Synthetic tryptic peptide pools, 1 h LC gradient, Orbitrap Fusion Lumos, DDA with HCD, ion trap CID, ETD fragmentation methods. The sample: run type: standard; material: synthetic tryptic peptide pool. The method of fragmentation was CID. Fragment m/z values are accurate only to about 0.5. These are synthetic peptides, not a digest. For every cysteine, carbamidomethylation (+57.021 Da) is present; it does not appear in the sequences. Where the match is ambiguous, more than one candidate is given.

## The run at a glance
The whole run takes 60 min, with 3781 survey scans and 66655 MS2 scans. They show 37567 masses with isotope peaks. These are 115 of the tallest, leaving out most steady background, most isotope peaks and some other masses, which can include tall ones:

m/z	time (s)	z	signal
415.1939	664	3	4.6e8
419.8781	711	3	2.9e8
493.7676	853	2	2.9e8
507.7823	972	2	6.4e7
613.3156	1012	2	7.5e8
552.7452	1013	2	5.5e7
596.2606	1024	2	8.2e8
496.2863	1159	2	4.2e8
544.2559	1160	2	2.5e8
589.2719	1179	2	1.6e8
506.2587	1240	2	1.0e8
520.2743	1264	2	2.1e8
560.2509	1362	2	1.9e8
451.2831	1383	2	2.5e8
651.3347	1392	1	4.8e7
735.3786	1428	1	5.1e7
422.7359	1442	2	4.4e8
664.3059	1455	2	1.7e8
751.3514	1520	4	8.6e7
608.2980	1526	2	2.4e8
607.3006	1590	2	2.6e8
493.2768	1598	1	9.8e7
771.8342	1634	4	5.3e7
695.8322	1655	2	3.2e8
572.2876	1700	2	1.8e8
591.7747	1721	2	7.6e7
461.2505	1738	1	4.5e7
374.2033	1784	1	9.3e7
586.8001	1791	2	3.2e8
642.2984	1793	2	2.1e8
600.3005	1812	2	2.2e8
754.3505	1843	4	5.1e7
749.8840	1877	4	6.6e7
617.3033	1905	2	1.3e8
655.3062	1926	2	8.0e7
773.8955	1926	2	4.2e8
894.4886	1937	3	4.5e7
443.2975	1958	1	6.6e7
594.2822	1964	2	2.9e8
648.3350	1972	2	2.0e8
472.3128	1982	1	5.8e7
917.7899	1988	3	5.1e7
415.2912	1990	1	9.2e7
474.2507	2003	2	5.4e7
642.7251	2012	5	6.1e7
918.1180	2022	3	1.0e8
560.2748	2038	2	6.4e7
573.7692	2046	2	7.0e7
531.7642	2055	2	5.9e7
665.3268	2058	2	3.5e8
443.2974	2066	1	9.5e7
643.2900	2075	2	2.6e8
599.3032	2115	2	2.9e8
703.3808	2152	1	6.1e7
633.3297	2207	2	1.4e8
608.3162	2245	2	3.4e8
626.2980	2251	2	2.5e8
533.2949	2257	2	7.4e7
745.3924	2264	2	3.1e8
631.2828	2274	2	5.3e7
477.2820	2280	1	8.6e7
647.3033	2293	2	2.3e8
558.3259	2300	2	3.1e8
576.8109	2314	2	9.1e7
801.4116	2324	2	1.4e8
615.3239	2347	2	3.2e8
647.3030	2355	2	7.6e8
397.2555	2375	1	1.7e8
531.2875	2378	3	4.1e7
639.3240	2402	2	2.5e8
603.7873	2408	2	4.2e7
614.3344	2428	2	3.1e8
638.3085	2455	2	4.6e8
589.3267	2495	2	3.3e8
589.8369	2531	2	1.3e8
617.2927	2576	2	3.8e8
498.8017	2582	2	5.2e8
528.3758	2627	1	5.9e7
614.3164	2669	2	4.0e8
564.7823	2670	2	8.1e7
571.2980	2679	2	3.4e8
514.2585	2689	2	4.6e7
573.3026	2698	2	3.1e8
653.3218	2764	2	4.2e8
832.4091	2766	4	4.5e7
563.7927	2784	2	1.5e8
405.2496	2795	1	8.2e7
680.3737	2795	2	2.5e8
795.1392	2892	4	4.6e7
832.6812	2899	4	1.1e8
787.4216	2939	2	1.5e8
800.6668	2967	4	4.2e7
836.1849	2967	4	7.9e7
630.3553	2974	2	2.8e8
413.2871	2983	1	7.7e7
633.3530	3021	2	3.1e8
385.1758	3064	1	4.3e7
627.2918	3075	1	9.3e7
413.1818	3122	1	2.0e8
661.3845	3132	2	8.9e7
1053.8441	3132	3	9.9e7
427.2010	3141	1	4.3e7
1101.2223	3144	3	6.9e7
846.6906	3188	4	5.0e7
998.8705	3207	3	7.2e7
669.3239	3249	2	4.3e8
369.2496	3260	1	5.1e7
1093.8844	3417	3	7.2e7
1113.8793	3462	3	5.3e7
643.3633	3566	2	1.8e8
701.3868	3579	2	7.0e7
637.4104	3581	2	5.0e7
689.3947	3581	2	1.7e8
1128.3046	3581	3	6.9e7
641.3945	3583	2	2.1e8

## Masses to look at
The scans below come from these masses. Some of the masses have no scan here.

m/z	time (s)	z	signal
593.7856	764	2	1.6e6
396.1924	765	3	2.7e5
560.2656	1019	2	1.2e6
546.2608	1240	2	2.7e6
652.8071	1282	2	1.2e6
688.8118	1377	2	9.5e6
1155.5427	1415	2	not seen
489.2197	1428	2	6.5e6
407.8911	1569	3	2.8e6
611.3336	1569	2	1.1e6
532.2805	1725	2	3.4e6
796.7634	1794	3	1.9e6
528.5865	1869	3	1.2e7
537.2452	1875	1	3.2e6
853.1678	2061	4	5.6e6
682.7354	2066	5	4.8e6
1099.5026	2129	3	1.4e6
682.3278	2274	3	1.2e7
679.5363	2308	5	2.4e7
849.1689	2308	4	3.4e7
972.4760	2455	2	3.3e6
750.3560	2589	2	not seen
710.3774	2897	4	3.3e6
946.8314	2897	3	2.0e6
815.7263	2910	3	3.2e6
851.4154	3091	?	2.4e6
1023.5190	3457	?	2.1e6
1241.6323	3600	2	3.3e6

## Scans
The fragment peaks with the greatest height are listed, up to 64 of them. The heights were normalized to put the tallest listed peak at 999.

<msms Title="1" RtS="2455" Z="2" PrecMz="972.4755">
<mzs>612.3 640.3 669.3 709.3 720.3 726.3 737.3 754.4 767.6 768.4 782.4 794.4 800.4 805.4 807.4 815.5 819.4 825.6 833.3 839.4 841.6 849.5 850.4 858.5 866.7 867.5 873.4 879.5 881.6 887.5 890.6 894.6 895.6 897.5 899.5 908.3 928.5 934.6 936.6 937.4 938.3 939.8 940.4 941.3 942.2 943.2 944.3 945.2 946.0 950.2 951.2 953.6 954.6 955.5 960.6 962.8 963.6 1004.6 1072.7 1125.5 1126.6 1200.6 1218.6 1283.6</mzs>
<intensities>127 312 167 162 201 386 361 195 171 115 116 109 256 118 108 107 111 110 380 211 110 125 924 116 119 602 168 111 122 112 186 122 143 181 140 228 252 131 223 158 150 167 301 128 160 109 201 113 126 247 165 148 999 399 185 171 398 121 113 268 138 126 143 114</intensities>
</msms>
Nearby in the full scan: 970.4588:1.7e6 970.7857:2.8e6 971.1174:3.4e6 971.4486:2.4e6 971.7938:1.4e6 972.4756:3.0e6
ID: VVLSFDSAGQTLGSEYDR
Conf.: 90%
Could also be: nothing close
Fragment matches:
* 963.6 = precursor-H2O^2
* 726.3 = y6
* 940.4 = y8
* 1125.5 = y10
* 839.4 = y7
* 720.3 = a7
* 669.3 = y5
* 709.3 = y6-NH3
* 1218.6 = b12
* 1126.6 = y10 M+1
* 941.3 = y8 M+1
* 1200.6 = b12-H2O
* 1004.6 = b10
* 858.5 = b9-H2O
* 1283.6 = y12
* 819.4 = b8

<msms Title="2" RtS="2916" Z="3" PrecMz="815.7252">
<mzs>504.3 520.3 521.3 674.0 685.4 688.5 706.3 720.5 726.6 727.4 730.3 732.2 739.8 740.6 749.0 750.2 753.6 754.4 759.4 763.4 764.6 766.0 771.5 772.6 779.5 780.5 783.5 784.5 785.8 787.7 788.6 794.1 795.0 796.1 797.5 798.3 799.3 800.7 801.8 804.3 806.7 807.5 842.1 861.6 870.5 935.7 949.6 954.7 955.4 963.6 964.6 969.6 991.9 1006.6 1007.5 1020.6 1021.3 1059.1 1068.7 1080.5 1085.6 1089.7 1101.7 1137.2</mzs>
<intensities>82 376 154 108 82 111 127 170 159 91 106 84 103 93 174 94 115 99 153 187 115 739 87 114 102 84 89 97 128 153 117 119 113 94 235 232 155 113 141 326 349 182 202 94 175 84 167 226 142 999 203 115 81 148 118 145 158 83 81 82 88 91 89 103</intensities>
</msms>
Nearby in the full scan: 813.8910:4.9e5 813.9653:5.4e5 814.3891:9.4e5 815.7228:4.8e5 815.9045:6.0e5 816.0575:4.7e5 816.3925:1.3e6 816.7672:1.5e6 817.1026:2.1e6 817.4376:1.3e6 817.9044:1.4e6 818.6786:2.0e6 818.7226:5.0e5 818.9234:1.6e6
ID: DTEGPRQGDLEAGLGWGWPLHPG
Conf.: 90%
Could also be: nothing close
Fragment matches:
* 963.6 = b18^2
* 520.3 = y5
* 842.1 = b16^2
* 763.4 = y7
* 870.5 = b17^2
* 749.0 = b15^2
* 720.5 = b14^2
* 949.6 = y8
* 521.3 = y5 M+1
* 1006.6 = y9
* 706.3 = y6
* 1007.5 = y9 M+1
* 764.6 = y7 M+1
* 1137.2 = b21^2
* 784.5 = b7
* 1068.7 = b20^2

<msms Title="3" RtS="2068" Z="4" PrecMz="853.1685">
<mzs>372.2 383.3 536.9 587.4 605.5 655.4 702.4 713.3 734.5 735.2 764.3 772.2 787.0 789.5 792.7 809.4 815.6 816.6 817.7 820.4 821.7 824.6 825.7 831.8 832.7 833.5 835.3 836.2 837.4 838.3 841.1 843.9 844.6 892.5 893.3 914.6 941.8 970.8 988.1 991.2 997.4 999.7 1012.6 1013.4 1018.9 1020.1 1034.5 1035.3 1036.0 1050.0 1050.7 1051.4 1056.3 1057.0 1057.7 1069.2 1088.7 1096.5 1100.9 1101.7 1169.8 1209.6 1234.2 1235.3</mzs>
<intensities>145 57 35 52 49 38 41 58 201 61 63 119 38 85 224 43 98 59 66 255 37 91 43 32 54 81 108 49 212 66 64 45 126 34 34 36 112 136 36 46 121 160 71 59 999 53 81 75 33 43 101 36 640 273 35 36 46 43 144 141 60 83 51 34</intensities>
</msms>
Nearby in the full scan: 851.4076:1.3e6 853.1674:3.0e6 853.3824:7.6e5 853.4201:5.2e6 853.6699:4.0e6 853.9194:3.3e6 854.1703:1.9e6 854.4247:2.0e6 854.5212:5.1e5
ID: DQLGSSFHSHLPEM(+15.99)HIFQTEEKIDNQVVK
Conf.: 99%
Could also be: nothing close
Fragment matches:
* 1018.9 = y26^3
* 1056.3 = y27^3
* 734.5 = y18^3
* 999.7 = y25^3
* 1100.9 = y18^2
* 970.8 = y24^3
* 772.2 = y19^3
* 941.8 = y23^3 or b24^3
* 815.6 = y7
* 789.5 = y13^2
* 1209.6 = b11
* 816.6 = y7 M+1
* 587.4 = y5
* 1234.2 = b21^2
* 1096.5 = b10
* 702.4 = y6
* 988.1 = y16^2
* 914.6 = y15^2

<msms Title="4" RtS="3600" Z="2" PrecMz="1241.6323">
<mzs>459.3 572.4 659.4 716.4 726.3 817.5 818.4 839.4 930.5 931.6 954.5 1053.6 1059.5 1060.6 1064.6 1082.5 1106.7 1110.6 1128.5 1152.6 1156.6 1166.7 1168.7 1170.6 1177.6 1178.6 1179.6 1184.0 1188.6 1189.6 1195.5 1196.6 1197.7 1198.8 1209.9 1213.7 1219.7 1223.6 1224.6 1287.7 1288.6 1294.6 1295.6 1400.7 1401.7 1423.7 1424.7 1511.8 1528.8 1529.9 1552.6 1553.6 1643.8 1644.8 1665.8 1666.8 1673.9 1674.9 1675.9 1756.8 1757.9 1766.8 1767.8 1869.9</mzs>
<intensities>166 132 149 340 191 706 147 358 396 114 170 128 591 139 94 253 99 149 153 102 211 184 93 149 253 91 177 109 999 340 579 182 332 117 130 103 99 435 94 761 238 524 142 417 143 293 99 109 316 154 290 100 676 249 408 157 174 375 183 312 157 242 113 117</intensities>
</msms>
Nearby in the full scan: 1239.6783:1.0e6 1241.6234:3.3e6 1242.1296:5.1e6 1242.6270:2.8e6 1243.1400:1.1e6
ID: DPDIGDLLDQLVEEITGSLSGPAK
Conf.: 99%
Could also be: nothing close
Fragment matches:
* 1188.6 = y12
* 1287.7 = y13
* 817.5 = y9
* 1643.8 = y16
* 1059.5 = y11
* 1195.5 = b11
* 1294.6 = b12
* 1400.7 = y14
* 1665.8 = b15
* 930.5 = y10
* 839.4 = b8
* 1189.6 = y12 M+1
* 716.4 = y8
* 1528.8 = y15
* 1756.8 = y17
* 1423.7 = b13
* 1552.6 = b14
* 1177.6 = b11-H2O
* 1082.5 = b10
* 1644.8 = y16 M+1
* 1766.8 = b16
* 1288.6 = y13 M+1
* 726.3 = b7
* 1196.6 = b11 M+1
* 954.5 = b9
* 459.3 = y5
* 1666.8 = b15 M+1
* 1757.9 = y17 M+1
* 1529.9 = y15 M+1
* 659.4 = y7
* 1170.6 = y12-H2O
* 818.4 = y9 M+1
* 1401.7 = y14 M+1
* 1295.6 = b12 M+1
* 1060.6 = y11 M+1
* 572.4 = y6
* 1869.9 = y18
* 931.6 = y10 M+1
* 1767.8 = b16 M+1
* 1511.8 = y15-NH3
* 1184.0 = y23^2
* 1553.6 = b14 M+1
* 1424.7 = b13 M+1

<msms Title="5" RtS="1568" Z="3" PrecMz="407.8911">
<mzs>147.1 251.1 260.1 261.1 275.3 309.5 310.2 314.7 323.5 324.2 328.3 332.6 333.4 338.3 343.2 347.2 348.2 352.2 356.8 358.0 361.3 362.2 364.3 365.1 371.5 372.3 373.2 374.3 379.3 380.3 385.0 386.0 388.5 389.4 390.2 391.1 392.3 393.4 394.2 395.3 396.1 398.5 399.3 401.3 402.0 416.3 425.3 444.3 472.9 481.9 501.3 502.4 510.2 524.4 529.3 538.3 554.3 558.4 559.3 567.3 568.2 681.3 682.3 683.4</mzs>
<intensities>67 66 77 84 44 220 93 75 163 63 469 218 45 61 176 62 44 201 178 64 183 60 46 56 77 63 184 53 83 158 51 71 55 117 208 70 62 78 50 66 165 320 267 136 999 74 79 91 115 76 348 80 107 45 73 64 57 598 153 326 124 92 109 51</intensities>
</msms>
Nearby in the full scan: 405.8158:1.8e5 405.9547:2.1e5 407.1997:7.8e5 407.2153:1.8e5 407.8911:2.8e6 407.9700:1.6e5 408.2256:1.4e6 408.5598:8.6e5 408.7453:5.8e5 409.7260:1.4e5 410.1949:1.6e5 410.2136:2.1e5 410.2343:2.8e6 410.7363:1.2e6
ID: SGHLDGPGGAILK
Conf.: 99%
Could also be: nothing close
Fragment matches:
* 402.0 = precursor-H2O^3
* 558.4 = y6
* 328.3 = y7^2
* 501.3 = y5
* 567.3 = b6
* 332.6 = b7^2
* 390.2 = b9^2
* 352.2 = b8-H2O^2
* 373.2 = y3
* 361.3 = b8^2
* 356.8 = y8^2
* 559.3 = y6 M+1
* 568.2 = b6 M+1
* 472.9 = b11-H2O^2
* 510.2 = b5
* 444.3 = y4
* 502.4 = y5 M+1
* 425.3 = b10^2
* 260.1 = y2
* 481.9 = b11^2
* 147.1 = y1
* 395.3 = b4
* 538.3 = b12^2
* 374.3 = y3 M+1

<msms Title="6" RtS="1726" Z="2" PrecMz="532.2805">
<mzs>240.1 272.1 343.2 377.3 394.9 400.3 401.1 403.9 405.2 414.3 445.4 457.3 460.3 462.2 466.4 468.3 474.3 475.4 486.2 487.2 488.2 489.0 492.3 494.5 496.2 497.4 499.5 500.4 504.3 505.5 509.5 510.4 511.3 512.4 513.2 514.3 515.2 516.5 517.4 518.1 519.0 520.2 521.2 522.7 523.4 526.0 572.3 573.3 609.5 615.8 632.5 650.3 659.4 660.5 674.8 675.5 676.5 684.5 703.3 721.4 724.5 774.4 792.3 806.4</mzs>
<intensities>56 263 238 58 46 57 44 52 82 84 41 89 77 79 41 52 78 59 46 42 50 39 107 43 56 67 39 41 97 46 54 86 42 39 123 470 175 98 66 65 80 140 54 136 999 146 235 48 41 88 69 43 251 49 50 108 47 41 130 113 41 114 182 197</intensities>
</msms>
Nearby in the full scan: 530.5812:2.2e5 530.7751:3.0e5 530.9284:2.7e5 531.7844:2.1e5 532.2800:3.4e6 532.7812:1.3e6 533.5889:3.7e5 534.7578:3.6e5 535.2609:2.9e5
ID: GSIFSGTAAPR
Conf.: 99%
Could also be: nothing close
Fragment matches:
* 523.4 = precursor-H2O^2
* 272.1 = y2
* 659.4 = y7
* 343.2 = y3
* 572.3 = y6
* 806.4 = y8
* 792.3 = b9
* 703.3 = b8-H2O
* 774.4 = b9-H2O
* 721.4 = b8
* 492.3 = b5
* 414.3 = y4
* 405.2 = b4
* 377.3 = a4
* 240.1 = b3-H2O
* 660.5 = y7 M+1
* 573.3 = y6 M+1
* 650.3 = b7

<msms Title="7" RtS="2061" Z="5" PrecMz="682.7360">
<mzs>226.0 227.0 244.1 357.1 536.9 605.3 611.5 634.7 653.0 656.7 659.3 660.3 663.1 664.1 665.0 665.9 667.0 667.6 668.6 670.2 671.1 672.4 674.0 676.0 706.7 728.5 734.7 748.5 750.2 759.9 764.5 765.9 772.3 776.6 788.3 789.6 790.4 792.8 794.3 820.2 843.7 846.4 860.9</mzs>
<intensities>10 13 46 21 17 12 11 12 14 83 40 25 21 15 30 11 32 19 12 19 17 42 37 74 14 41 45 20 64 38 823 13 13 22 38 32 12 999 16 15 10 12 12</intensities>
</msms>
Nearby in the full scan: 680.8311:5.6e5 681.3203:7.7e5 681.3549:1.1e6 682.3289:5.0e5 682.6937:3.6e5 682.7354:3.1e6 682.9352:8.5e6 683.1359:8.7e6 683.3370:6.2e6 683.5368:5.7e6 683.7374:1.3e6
ID: DQLGSSFHSHLPEM(+15.99)HIFQTEEKIDNQVVK
Conf.: 90%
Could also be: nothing close
Fragment matches:
* 244.1 = b2
* 659.3 = y16^3
* 357.1 = b3

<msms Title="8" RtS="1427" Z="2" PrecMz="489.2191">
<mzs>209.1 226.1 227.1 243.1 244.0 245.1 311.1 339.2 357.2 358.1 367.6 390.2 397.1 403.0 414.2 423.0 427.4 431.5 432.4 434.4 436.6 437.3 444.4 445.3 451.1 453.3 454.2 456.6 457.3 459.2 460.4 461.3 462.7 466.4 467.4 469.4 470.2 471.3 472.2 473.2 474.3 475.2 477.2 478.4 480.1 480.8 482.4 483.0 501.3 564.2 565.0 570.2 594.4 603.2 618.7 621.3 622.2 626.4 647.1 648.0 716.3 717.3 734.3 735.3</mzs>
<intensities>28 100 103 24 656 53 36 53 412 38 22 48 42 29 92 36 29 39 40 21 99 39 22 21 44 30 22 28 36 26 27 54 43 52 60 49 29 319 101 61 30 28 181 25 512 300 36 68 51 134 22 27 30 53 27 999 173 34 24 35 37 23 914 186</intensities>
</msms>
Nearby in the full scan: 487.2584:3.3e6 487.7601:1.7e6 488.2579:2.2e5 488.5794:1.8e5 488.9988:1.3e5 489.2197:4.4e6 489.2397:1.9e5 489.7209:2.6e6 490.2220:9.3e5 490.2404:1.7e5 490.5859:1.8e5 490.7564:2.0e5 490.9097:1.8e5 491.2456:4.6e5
ID: DQLGSSFHS
Conf.: 55%
Could also be: NELGSSFHS (45%)
More than one peptide fits the precursor and some of the fragments.
Fragment matches for the first candidate:
* 621.3 = y6
* 734.3 = y7
* 244.0 = b2
* 480.1 = precursor-H2O^2
* 357.2 = b3
* 477.2 = y4
* 622.2 = y6 M+1
* 564.2 = y5
* 227.1 = b2-NH3
* 226.1 = b2-H2O
* 414.2 = b4
* 603.2 = y6-H2O
* 339.2 = b3-H2O
* 501.3 = b5
* 390.2 = y3
* 358.1 = b3 M+1
* 716.3 = y7-H2O
* 459.2 = y4-H2O
* 478.4 = y4 M+1
* 243.1 = y2
* 565.0 = y5 M+1

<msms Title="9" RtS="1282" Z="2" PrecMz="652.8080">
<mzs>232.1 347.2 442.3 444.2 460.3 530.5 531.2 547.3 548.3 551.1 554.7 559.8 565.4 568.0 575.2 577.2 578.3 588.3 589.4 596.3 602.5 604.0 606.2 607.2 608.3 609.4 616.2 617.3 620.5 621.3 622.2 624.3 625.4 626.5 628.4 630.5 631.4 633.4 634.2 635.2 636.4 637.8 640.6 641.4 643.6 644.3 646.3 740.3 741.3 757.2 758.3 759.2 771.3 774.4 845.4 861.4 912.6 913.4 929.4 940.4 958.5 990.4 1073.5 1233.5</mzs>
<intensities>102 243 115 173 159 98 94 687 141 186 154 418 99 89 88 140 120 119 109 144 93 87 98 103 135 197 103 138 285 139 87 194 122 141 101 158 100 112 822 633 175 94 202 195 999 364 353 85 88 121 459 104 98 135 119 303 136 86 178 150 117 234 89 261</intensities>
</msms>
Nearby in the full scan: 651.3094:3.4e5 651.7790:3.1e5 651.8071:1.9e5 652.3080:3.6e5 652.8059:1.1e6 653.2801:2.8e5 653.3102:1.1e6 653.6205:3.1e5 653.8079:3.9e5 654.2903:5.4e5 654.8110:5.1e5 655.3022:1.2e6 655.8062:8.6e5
ID: DAQESQVSLDGR
Conf.: 99%
Could also be: nothing close
Fragment matches:
* 643.6 = precursor-H2O^2
* 547.3 = y5
* 758.3 = b7
* 559.8 = y10^2
* 646.3 = y6
* 861.4 = y8
* 347.2 = y3
* 990.4 = y9
* 444.2 = b4
* 460.3 = y4
* 940.4 = b9-H2O
* 548.3 = y5 M+1
* 774.4 = y7
* 845.4 = b8
* 958.5 = b9
* 442.3 = y4-H2O
* 759.2 = b7 M+1
* 232.1 = y2
* 531.2 = b5
* 1073.5 = b10
* 741.3 = b7-NH3
* 740.3 = b7-H2O

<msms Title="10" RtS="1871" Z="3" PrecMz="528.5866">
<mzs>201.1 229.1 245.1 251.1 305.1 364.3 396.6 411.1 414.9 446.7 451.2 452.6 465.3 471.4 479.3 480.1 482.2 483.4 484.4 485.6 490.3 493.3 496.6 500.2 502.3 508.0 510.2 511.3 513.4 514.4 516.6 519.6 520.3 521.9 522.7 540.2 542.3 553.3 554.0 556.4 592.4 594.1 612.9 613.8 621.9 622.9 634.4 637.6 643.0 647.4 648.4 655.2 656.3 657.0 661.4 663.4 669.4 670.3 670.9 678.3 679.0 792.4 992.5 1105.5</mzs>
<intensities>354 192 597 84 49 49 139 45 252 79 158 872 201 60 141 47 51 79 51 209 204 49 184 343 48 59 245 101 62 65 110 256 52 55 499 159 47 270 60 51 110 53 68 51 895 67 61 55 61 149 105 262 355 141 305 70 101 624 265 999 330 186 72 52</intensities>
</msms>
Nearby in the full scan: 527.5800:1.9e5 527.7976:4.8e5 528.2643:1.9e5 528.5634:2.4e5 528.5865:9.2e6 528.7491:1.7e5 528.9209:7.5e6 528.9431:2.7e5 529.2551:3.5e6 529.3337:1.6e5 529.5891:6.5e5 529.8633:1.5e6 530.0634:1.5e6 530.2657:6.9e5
ID: DILHLAEHDGTHPE
Conf.: 99%
Could also be: nothing close
Fragment matches:
* 678.3 = y12^2
* 621.9 = y11^2
* 452.6 = y12^3
* 670.3 = b12^2
* 245.1 = y2
* 201.1 = a2
* 661.4 = b12-H2O^2
* 553.3 = y10^2
* 655.2 = y6
* 414.9 = y11^3
* 490.3 = y13^3
* 465.3 = b8^2
* 229.1 = b2
* 792.4 = b7 or y7
* 496.6 = y9^2
* 540.2 = y5
* 451.2 = a4
* 479.3 = b4
* 396.6 = y7^2 or b7^2
* 592.4 = b5
* 669.4 = y12-H2O^2
* 992.5 = y9
* 663.4 = b6
* 612.9 = y11-H2O^2
* 1105.5 = y10
* 480.1 = b4 M+1
* 542.3 = b10-H2O^2

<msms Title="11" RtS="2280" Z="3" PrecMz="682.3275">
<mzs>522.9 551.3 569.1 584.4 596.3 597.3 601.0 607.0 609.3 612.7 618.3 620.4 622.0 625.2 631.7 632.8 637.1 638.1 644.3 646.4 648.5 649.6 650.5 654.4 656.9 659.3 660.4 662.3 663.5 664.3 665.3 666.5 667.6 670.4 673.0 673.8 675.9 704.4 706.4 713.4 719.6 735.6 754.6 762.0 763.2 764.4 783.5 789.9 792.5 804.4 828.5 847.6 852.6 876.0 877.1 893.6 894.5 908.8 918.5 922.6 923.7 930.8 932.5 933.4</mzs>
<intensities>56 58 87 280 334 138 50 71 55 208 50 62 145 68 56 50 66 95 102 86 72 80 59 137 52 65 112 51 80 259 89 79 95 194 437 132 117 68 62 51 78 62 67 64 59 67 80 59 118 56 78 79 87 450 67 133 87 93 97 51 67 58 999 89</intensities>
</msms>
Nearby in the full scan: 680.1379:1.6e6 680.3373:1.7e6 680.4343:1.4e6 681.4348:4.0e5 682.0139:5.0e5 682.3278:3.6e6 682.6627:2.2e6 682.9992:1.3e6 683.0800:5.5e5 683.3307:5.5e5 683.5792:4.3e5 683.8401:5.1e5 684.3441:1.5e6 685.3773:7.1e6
Relative to scan 10, the neutral mass is about 461.22 Da heavier. Shared peaks include scan 10's b6 and b12^2. Shifted by that mass, divided by the ion's charge: scan 10's y2 to 706.4 (y6 here), y11^2 to 852.6 (y15^2 here).
ID: DILHLAEHDGTHPEQGLY
Conf.: 99%
Could also be: nothing close
Fragment matches:
* 932.5 = b17^2
* 876.0 = b16^2
* 670.4 = b12^2
* 792.5 = b7
* 852.6 = y15^2
* 783.5 = b14^2
* 663.5 = b6
* 706.4 = y6
* 609.3 = y5

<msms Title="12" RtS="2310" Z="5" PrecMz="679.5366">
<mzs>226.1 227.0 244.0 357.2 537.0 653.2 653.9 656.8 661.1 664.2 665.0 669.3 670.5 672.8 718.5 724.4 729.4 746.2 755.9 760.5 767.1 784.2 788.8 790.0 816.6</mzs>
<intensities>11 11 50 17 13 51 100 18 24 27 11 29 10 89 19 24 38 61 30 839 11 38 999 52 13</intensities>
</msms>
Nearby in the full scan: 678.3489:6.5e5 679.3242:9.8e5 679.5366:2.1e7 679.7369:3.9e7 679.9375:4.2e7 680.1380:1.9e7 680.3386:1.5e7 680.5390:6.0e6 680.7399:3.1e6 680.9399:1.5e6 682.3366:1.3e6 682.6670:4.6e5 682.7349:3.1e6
ID: DQLGSSFHSHLPEMHIFQTEEKIDNQVVK
Conf.: 90%
Could also be: nothing close
Fragment matches:
* 653.9 = b12^2 or y16^3
* 244.0 = b2
* 784.2 = b14^2

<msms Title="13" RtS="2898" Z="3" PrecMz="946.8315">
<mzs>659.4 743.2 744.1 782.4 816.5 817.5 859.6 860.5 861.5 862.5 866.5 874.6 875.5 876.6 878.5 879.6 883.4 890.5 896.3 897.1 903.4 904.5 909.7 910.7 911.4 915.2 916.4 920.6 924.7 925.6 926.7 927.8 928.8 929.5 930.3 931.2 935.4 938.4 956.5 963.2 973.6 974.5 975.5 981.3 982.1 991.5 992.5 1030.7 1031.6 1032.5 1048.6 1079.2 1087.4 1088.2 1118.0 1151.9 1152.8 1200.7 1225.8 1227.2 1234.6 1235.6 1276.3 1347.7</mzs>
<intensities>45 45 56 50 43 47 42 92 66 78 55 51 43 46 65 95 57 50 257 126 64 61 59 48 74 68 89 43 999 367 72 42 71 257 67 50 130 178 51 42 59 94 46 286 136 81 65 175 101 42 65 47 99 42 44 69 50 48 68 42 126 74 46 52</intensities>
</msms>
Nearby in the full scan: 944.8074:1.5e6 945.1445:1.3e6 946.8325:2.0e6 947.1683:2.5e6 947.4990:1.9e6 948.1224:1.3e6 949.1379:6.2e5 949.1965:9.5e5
ID: NSSTFELVLGPDQHAYTLALLGNHLK
Conf.: 90%
Could also be: nothing close
Fragment matches:
* 924.7 = y17^2
* 981.3 = y18^2
* 896.3 = y16^2
* 1030.7 = y19^2
* 1087.4 = y20^2
* 974.5 = b9-NH3
* 860.5 = b8-H2O or b24^3
* 991.5 = b9
* 992.5 = b9 M+1
* 878.5 = b8
* 1048.6 = b10
* 975.5 = b9-NH3 M+1

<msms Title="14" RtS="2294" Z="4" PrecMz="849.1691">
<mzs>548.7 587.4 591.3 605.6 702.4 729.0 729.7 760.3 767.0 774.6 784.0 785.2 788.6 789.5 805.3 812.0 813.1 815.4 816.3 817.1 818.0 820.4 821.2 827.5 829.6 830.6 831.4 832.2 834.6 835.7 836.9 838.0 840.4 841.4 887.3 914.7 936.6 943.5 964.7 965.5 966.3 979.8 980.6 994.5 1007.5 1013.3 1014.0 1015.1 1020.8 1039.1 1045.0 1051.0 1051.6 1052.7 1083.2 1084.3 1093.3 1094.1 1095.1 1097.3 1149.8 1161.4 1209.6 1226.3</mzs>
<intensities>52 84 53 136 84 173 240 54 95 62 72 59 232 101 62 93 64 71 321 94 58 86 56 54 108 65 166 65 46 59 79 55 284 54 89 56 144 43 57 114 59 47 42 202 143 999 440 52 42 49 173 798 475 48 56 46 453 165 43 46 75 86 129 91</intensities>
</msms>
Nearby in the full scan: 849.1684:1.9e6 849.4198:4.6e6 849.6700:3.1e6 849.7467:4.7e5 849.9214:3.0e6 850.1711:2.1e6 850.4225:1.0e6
Against scan 3, this peptide measures about 16.00 Da lighter. Shared peaks include scan 3's b11, y5, y6, y7 and y15^2. Moved by the same mass, divided by the ion's charge: that scan's b21^2 to 1226.3, y18^2 to 1093.3, y19^3 to 767.0, y24^3 to 965.5, y25^3 to 994.5.
ID: DQLGSSFHSHLPEMHIFQTEEKIDNQVVK
Conf.: 99%
Could also be: nothing close
Fragment matches:
* 1013.3 = y26^3
* 1051.0 = y27^3
* 1093.3 = y18^2
* 994.5 = y25^3
* 1045.0 = y17^2 or y27-H2O^3
* 936.6 = b24^3 or y23^3
* 605.6 = b11^2
* 1209.6 = b11
* 965.5 = y24^3
* 767.0 = y19^3
* 1226.3 = b21^2
* 887.3 = y22^3
* 1161.4 = b20^2
* 702.4 = y6
* 587.4 = y5
* 1149.8 = y19^2
* 784.0 = b14^2
* 815.4 = y7
* 914.7 = y15^2
* 943.5 = y8

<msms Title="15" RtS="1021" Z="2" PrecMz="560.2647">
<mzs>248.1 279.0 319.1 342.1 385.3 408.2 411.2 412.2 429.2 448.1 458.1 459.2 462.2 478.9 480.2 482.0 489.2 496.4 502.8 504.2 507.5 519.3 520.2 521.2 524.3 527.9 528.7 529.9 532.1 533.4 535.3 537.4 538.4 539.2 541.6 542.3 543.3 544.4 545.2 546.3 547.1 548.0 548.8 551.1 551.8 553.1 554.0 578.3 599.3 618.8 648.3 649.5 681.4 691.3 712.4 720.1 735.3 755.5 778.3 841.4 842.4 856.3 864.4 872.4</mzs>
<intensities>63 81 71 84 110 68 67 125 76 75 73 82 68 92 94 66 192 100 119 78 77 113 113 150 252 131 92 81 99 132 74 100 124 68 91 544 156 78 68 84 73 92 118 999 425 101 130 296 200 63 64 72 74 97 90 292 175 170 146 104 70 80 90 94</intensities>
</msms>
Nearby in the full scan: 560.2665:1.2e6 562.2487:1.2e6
ID: DPESLGGTDTK
Conf.: 99%
Could also be: nothing close
Fragment matches:
* 551.1 = precursor-H2O^2
* 542.3 = b5
* 578.3 = y6
* 524.3 = b5-H2O
* 599.3 = b6
* 543.3 = b5 M+1
* 521.2 = y5
* 778.3 = y8
* 502.8 = y10^2
* 691.3 = y7
* 872.4 = b9
* 342.1 = b3
* 504.2 = y5-NH3
* 429.2 = b4
* 411.2 = b4-H2O
* 248.1 = y2

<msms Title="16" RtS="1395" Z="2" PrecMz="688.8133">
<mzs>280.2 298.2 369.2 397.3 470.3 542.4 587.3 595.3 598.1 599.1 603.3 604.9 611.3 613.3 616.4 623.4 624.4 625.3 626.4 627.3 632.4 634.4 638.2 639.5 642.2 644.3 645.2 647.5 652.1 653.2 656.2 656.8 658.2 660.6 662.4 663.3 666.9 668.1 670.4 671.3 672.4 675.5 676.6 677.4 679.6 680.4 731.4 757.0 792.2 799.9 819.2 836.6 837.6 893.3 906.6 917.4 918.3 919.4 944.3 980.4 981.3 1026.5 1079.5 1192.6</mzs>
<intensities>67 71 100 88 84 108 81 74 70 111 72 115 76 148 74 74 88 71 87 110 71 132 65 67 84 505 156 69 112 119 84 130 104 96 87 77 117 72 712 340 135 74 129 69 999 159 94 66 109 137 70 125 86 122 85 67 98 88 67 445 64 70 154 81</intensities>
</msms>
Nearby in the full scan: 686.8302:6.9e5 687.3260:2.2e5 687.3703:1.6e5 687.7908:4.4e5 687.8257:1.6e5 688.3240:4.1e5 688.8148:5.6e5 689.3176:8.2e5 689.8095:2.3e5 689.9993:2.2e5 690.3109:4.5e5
ID: PSLVSTEDEEDR
Conf.: 99%
Could also be: nothing close
Fragment matches:
* 679.6 = precursor-H2O^2
* 980.4 = y8
* 1079.5 = y9
* 893.3 = y7
* 792.2 = y6
* 369.2 = a4
* 397.3 = b4
* 1192.6 = y10
* 298.2 = b3
* 280.2 = b3-H2O
* 981.3 = y8 M+1

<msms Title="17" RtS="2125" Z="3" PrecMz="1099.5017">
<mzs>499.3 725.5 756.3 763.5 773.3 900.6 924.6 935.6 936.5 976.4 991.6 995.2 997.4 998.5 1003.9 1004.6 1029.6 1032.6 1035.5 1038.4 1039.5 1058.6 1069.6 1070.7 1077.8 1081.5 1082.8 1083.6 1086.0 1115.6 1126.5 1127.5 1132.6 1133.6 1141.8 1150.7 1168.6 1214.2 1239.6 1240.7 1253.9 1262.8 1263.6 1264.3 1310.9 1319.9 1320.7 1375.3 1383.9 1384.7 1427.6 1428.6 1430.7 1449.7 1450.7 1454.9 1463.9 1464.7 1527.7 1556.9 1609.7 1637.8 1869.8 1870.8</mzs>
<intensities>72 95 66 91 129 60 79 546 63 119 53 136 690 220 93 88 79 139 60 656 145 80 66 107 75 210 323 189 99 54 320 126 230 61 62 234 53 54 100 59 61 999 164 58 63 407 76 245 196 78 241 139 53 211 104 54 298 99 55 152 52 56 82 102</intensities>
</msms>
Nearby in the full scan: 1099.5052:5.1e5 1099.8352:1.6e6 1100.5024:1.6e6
ID: SPWCQNPYVSAHPYCPLIEPHNTSTAGGR
Conf.: 99%
Could also be: nothing close
Fragment matches:
* 1262.8 = y23^2
* 997.4 = y10
* 1038.4 = y27^3
* 935.6 = y17^2
* 1319.9 = y24^2
* 1082.8 = y20^2
* 1126.5 = y11
* 1463.9 = y26^2
* 1375.3 = b23^2
* 1427.6 = b12
* 1150.7 = b19^2
* 1132.6 = y21^2
* 998.5 = y10 M+1
* 1449.7 = y14
* 1383.9 = y25^2
* 1556.9 = y27^2
* 1428.6 = b12 M+1
* 773.3 = b6
* 1127.5 = y11 M+1
* 976.4 = y26^3
* 1070.7 = y28^3
* 1450.7 = y14 M+1
* 1870.8 = y17 M+1
* 1239.6 = y12
* 1086.0 = b18^2
* 725.5 = y14^2
* 1003.9 = y18^2
* 763.5 = y8
* 1869.8 = y17
* 924.6 = b15^2
* 1029.6 = b17^2
* 499.3 = y10^2
* 756.3 = b6-NH3
* 1240.7 = y12 M+1
* 1454.9 = y26-H2O^2
* 1115.6 = b9-NH3
* 1214.2 = y22^2
* 1609.7 = y15

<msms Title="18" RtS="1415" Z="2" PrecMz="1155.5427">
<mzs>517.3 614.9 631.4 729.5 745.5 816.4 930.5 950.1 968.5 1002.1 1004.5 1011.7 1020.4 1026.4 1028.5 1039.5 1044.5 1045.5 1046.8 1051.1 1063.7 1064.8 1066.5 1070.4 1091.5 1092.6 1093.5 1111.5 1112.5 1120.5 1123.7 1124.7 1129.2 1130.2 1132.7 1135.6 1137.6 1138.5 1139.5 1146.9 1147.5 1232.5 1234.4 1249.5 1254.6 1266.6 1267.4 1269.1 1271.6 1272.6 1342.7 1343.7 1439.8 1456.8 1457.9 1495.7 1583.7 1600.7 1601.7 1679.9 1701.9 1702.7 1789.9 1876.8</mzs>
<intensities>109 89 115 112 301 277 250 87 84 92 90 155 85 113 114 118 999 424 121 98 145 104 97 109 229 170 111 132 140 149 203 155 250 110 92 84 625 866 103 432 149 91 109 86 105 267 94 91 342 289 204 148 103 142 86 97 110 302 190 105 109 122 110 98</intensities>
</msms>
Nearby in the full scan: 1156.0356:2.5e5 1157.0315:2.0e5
ID: PSSYSSTGSNANINNANNTALGR
Conf.: 99%
Could also be: nothing close
Fragment matches:
* 1044.5 = y10
* 1146.9 = precursor-H2O^2
* 1045.5 = y10 M+1
* 1271.6 = y12
* 1600.7 = y16
* 745.5 = y7
* 1272.6 = y12 M+1
* 816.4 = y8
* 1266.6 = b13
* 930.5 = y9
* 1342.7 = y13
* 1601.7 = y16 M+1
* 1343.7 = y13 M+1
* 1063.7 = y21^2
* 1456.8 = y14
* 1702.7 = y17 M+1
* 1039.5 = b11
* 631.4 = y6
* 1583.7 = y16-NH3
* 1701.9 = y17
* 517.3 = y5
* 1254.6 = y12-NH3
* 1876.8 = b19-H2O
* 1267.4 = b13 M+1
* 1249.5 = b13-NH3
* 1457.9 = y14 M+1
* 968.5 = b10

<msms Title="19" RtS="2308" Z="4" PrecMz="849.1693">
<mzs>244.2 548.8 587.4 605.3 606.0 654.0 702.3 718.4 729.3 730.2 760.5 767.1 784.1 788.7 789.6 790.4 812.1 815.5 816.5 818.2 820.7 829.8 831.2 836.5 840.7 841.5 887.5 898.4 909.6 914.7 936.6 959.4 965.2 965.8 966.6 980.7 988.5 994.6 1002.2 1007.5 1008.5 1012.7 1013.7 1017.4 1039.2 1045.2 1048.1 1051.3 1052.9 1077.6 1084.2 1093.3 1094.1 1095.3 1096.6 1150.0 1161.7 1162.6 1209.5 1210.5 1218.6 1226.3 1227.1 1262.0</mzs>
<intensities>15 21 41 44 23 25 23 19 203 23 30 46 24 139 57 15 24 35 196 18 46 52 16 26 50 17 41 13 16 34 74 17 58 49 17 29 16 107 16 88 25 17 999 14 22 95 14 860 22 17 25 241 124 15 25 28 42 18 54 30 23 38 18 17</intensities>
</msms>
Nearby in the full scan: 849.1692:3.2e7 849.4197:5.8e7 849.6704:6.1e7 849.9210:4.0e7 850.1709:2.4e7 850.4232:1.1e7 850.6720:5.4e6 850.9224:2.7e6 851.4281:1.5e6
Same precursor as scan 14 and at about the same time. The peaks in common include scan 14's y5, y6, y7, y15^2, y18^2, y19^2, y25^3 and y27^3.
ID: DQLGSSFHSHLPEMHIFQTEEKIDNQVVK
Conf.: 99%
Could also be: nothing close
Fragment matches:
* 1051.3 = y27^3
* 1093.3 = y18^2
* 729.3 = y18^3
* 994.6 = y25^3
* 605.3 = b11^2
* 1161.7 = b20^2
* 587.4 = y5
* 1226.3 = b21^2
* 815.5 = y7
* 914.7 = y15^2
* 1150.0 = y19^2
* 1096.6 = b10
* 784.1 = b14^2
* 702.3 = y6
* 548.8 = b10^2

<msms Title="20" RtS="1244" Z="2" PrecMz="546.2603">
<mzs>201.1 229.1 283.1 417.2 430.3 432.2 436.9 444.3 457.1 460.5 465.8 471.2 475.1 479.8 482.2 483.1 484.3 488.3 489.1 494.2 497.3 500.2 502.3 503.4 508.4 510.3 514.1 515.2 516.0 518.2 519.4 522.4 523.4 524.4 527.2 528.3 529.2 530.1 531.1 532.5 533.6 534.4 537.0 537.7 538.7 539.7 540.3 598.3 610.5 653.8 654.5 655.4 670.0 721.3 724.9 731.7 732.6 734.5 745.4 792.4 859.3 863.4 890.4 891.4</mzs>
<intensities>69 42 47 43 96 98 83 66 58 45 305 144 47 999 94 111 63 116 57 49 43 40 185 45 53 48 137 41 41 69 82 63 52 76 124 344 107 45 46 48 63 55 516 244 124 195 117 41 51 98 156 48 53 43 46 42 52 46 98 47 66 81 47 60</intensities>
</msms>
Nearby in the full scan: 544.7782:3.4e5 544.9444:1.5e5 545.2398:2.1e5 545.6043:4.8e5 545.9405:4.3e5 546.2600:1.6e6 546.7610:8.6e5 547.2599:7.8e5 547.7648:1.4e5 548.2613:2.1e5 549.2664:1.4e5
ID: DLAARAM(+15.99)NVD
Conf.: 99%
Could also be: nothing close
Fragment matches:
* 479.8 = b9^2 or y9-H2O^2
* 537.0 = precursor-H2O^2
* 527.2 = b5
* 745.4 = b7
* 432.2 = y8^2
* 430.3 = b8^2
* 863.4 = y8
* 201.1 = a2
* 859.3 = b8
* 494.2 = y4
* 510.3 = b5-NH3
* 792.4 = y7
* 721.3 = y6
* 229.1 = b2
* 598.3 = b6

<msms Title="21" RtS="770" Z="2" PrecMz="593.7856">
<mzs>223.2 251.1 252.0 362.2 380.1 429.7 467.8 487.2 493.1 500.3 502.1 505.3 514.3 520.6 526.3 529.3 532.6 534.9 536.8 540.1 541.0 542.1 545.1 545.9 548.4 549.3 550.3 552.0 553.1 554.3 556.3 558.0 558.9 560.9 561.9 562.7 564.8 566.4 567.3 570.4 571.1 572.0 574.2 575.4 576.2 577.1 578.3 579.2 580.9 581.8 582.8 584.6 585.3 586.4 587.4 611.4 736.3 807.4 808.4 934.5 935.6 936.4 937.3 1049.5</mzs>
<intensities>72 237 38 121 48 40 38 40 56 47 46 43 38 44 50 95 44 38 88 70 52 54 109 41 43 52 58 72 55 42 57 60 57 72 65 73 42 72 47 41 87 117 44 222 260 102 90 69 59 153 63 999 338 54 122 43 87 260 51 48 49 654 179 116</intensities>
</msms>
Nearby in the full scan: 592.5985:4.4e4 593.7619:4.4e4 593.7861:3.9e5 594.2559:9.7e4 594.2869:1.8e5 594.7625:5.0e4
ID: HLEACSSVQR
Conf.: 99%
Could also be: nothing close
Fragment matches:
* 584.6 = precursor-H2O^2
* 936.4 = y8
* 576.2 = y5
* 807.4 = y7
* 251.1 = b2
* 937.3 = y8 M+1
* 362.2 = b3-H2O
* 1049.5 = y9
* 577.1 = y5 M+1
* 736.3 = y6
* 223.2 = a2
* 808.4 = y7 M+1
* 380.1 = b3

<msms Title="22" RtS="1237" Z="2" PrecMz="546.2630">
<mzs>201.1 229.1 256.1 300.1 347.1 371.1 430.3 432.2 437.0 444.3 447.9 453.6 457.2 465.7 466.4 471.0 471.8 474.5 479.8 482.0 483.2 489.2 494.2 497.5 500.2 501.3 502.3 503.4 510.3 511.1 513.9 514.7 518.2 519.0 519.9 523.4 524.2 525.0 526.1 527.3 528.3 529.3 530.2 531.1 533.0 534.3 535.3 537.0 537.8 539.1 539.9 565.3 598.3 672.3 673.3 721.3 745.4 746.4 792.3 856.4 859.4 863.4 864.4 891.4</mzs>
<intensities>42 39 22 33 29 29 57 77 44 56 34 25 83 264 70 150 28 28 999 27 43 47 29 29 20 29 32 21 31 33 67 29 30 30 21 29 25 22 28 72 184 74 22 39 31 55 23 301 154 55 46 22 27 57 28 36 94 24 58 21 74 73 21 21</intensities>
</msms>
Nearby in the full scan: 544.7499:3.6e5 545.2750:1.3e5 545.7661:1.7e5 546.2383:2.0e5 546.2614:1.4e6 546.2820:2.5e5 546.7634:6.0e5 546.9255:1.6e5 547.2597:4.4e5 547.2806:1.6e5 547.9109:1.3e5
Same precursor as scan 20 and at about the same time. The peaks in common include that scan's b5, b6, b7, b8, y4, y6, y7 and y8.
ID: DLAARAM(+15.99)NVD
Conf.: 99%
Could also be: nothing close
Fragment matches:
* 479.8 = b9^2 or y9-H2O^2
* 537.0 = precursor-H2O^2
* 745.4 = b7
* 859.4 = b8
* 863.4 = y8
* 527.3 = b5
* 792.3 = y7
* 201.1 = a2
* 229.1 = b2
* 721.3 = y6
* 300.1 = b3
* 510.3 = b5-NH3
* 371.1 = b4
* 347.1 = y3
* 494.2 = y4
* 598.3 = b6
* 746.4 = b7 M+1
* 565.3 = y5
* 864.4 = y8 M+1

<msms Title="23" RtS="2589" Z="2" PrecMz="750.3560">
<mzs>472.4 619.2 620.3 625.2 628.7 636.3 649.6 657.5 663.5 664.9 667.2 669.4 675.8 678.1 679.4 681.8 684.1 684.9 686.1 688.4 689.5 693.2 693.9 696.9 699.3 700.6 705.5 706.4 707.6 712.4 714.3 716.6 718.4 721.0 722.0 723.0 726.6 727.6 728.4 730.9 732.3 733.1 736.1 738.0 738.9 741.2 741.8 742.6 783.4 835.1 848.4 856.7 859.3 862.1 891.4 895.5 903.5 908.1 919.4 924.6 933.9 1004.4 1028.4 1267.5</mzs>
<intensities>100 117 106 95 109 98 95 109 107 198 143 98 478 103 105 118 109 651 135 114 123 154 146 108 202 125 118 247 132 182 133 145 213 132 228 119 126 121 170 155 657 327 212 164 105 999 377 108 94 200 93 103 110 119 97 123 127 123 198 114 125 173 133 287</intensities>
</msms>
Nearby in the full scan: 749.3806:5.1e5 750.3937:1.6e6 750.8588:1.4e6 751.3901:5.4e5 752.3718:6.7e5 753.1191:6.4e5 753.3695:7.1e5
ID: NYAFTMHYPAATL
Conf.: 98%
Could also be: nothing close
Fragment matches:
* 741.2 = precursor-H2O^2
* 684.9 = b12^2
* 1267.5 = b11
* 1004.4 = y9
* 728.4 = b6
* 1028.4 = b8
* 903.5 = y8
* 472.4 = y5

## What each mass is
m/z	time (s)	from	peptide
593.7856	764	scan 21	HLEACSSVQR
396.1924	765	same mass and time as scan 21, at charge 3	HLEACSSVQR
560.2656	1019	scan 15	DPESLGGTDTK
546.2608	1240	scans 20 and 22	DLAARAM(+15.99)NVD
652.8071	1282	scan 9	DAQESQVSLDGR
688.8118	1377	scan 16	PSLVSTEDEEDR
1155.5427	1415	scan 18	PSSYSSTGSNANINNANNTALGR
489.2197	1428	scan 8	DQLGSSFHS (uncertain)
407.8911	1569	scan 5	SGHLDGPGGAILK
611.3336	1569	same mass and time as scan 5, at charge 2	SGHLDGPGGAILK
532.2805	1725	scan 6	GSIFSGTAAPR
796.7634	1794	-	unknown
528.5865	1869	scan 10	DILHLAEHDGTHPE
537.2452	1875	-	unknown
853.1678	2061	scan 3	DQLGSSFHSHLPEM(+15.99)HIFQTEEKIDNQVVK
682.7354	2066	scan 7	DQLGSSFHSHLPEM(+15.99)HIFQTEEKIDNQVVK
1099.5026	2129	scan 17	SPWCQNPYVSAHPYCPLIEPHNTSTAGGR
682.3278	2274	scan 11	DILHLAEHDGTHPEQGLY
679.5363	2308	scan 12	DQLGSSFHSHLPEMHIFQTEEKIDNQVVK
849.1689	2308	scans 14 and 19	DQLGSSFHSHLPEMHIFQTEEKIDNQVVK
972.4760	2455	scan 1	VVLSFDSAGQTLGSEYDR
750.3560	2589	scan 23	NYAFTMHYPAATL
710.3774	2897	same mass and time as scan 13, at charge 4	NSSTFELVLGPDQHAYTLALLGNHLK
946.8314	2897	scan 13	NSSTFELVLGPDQHAYTLALLGNHLK
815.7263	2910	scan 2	DTEGPRQGDLEAGLGWGWPLHPG
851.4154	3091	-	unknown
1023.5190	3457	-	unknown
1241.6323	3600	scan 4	DPDIGDLLDQLVEEITGSLSGPAK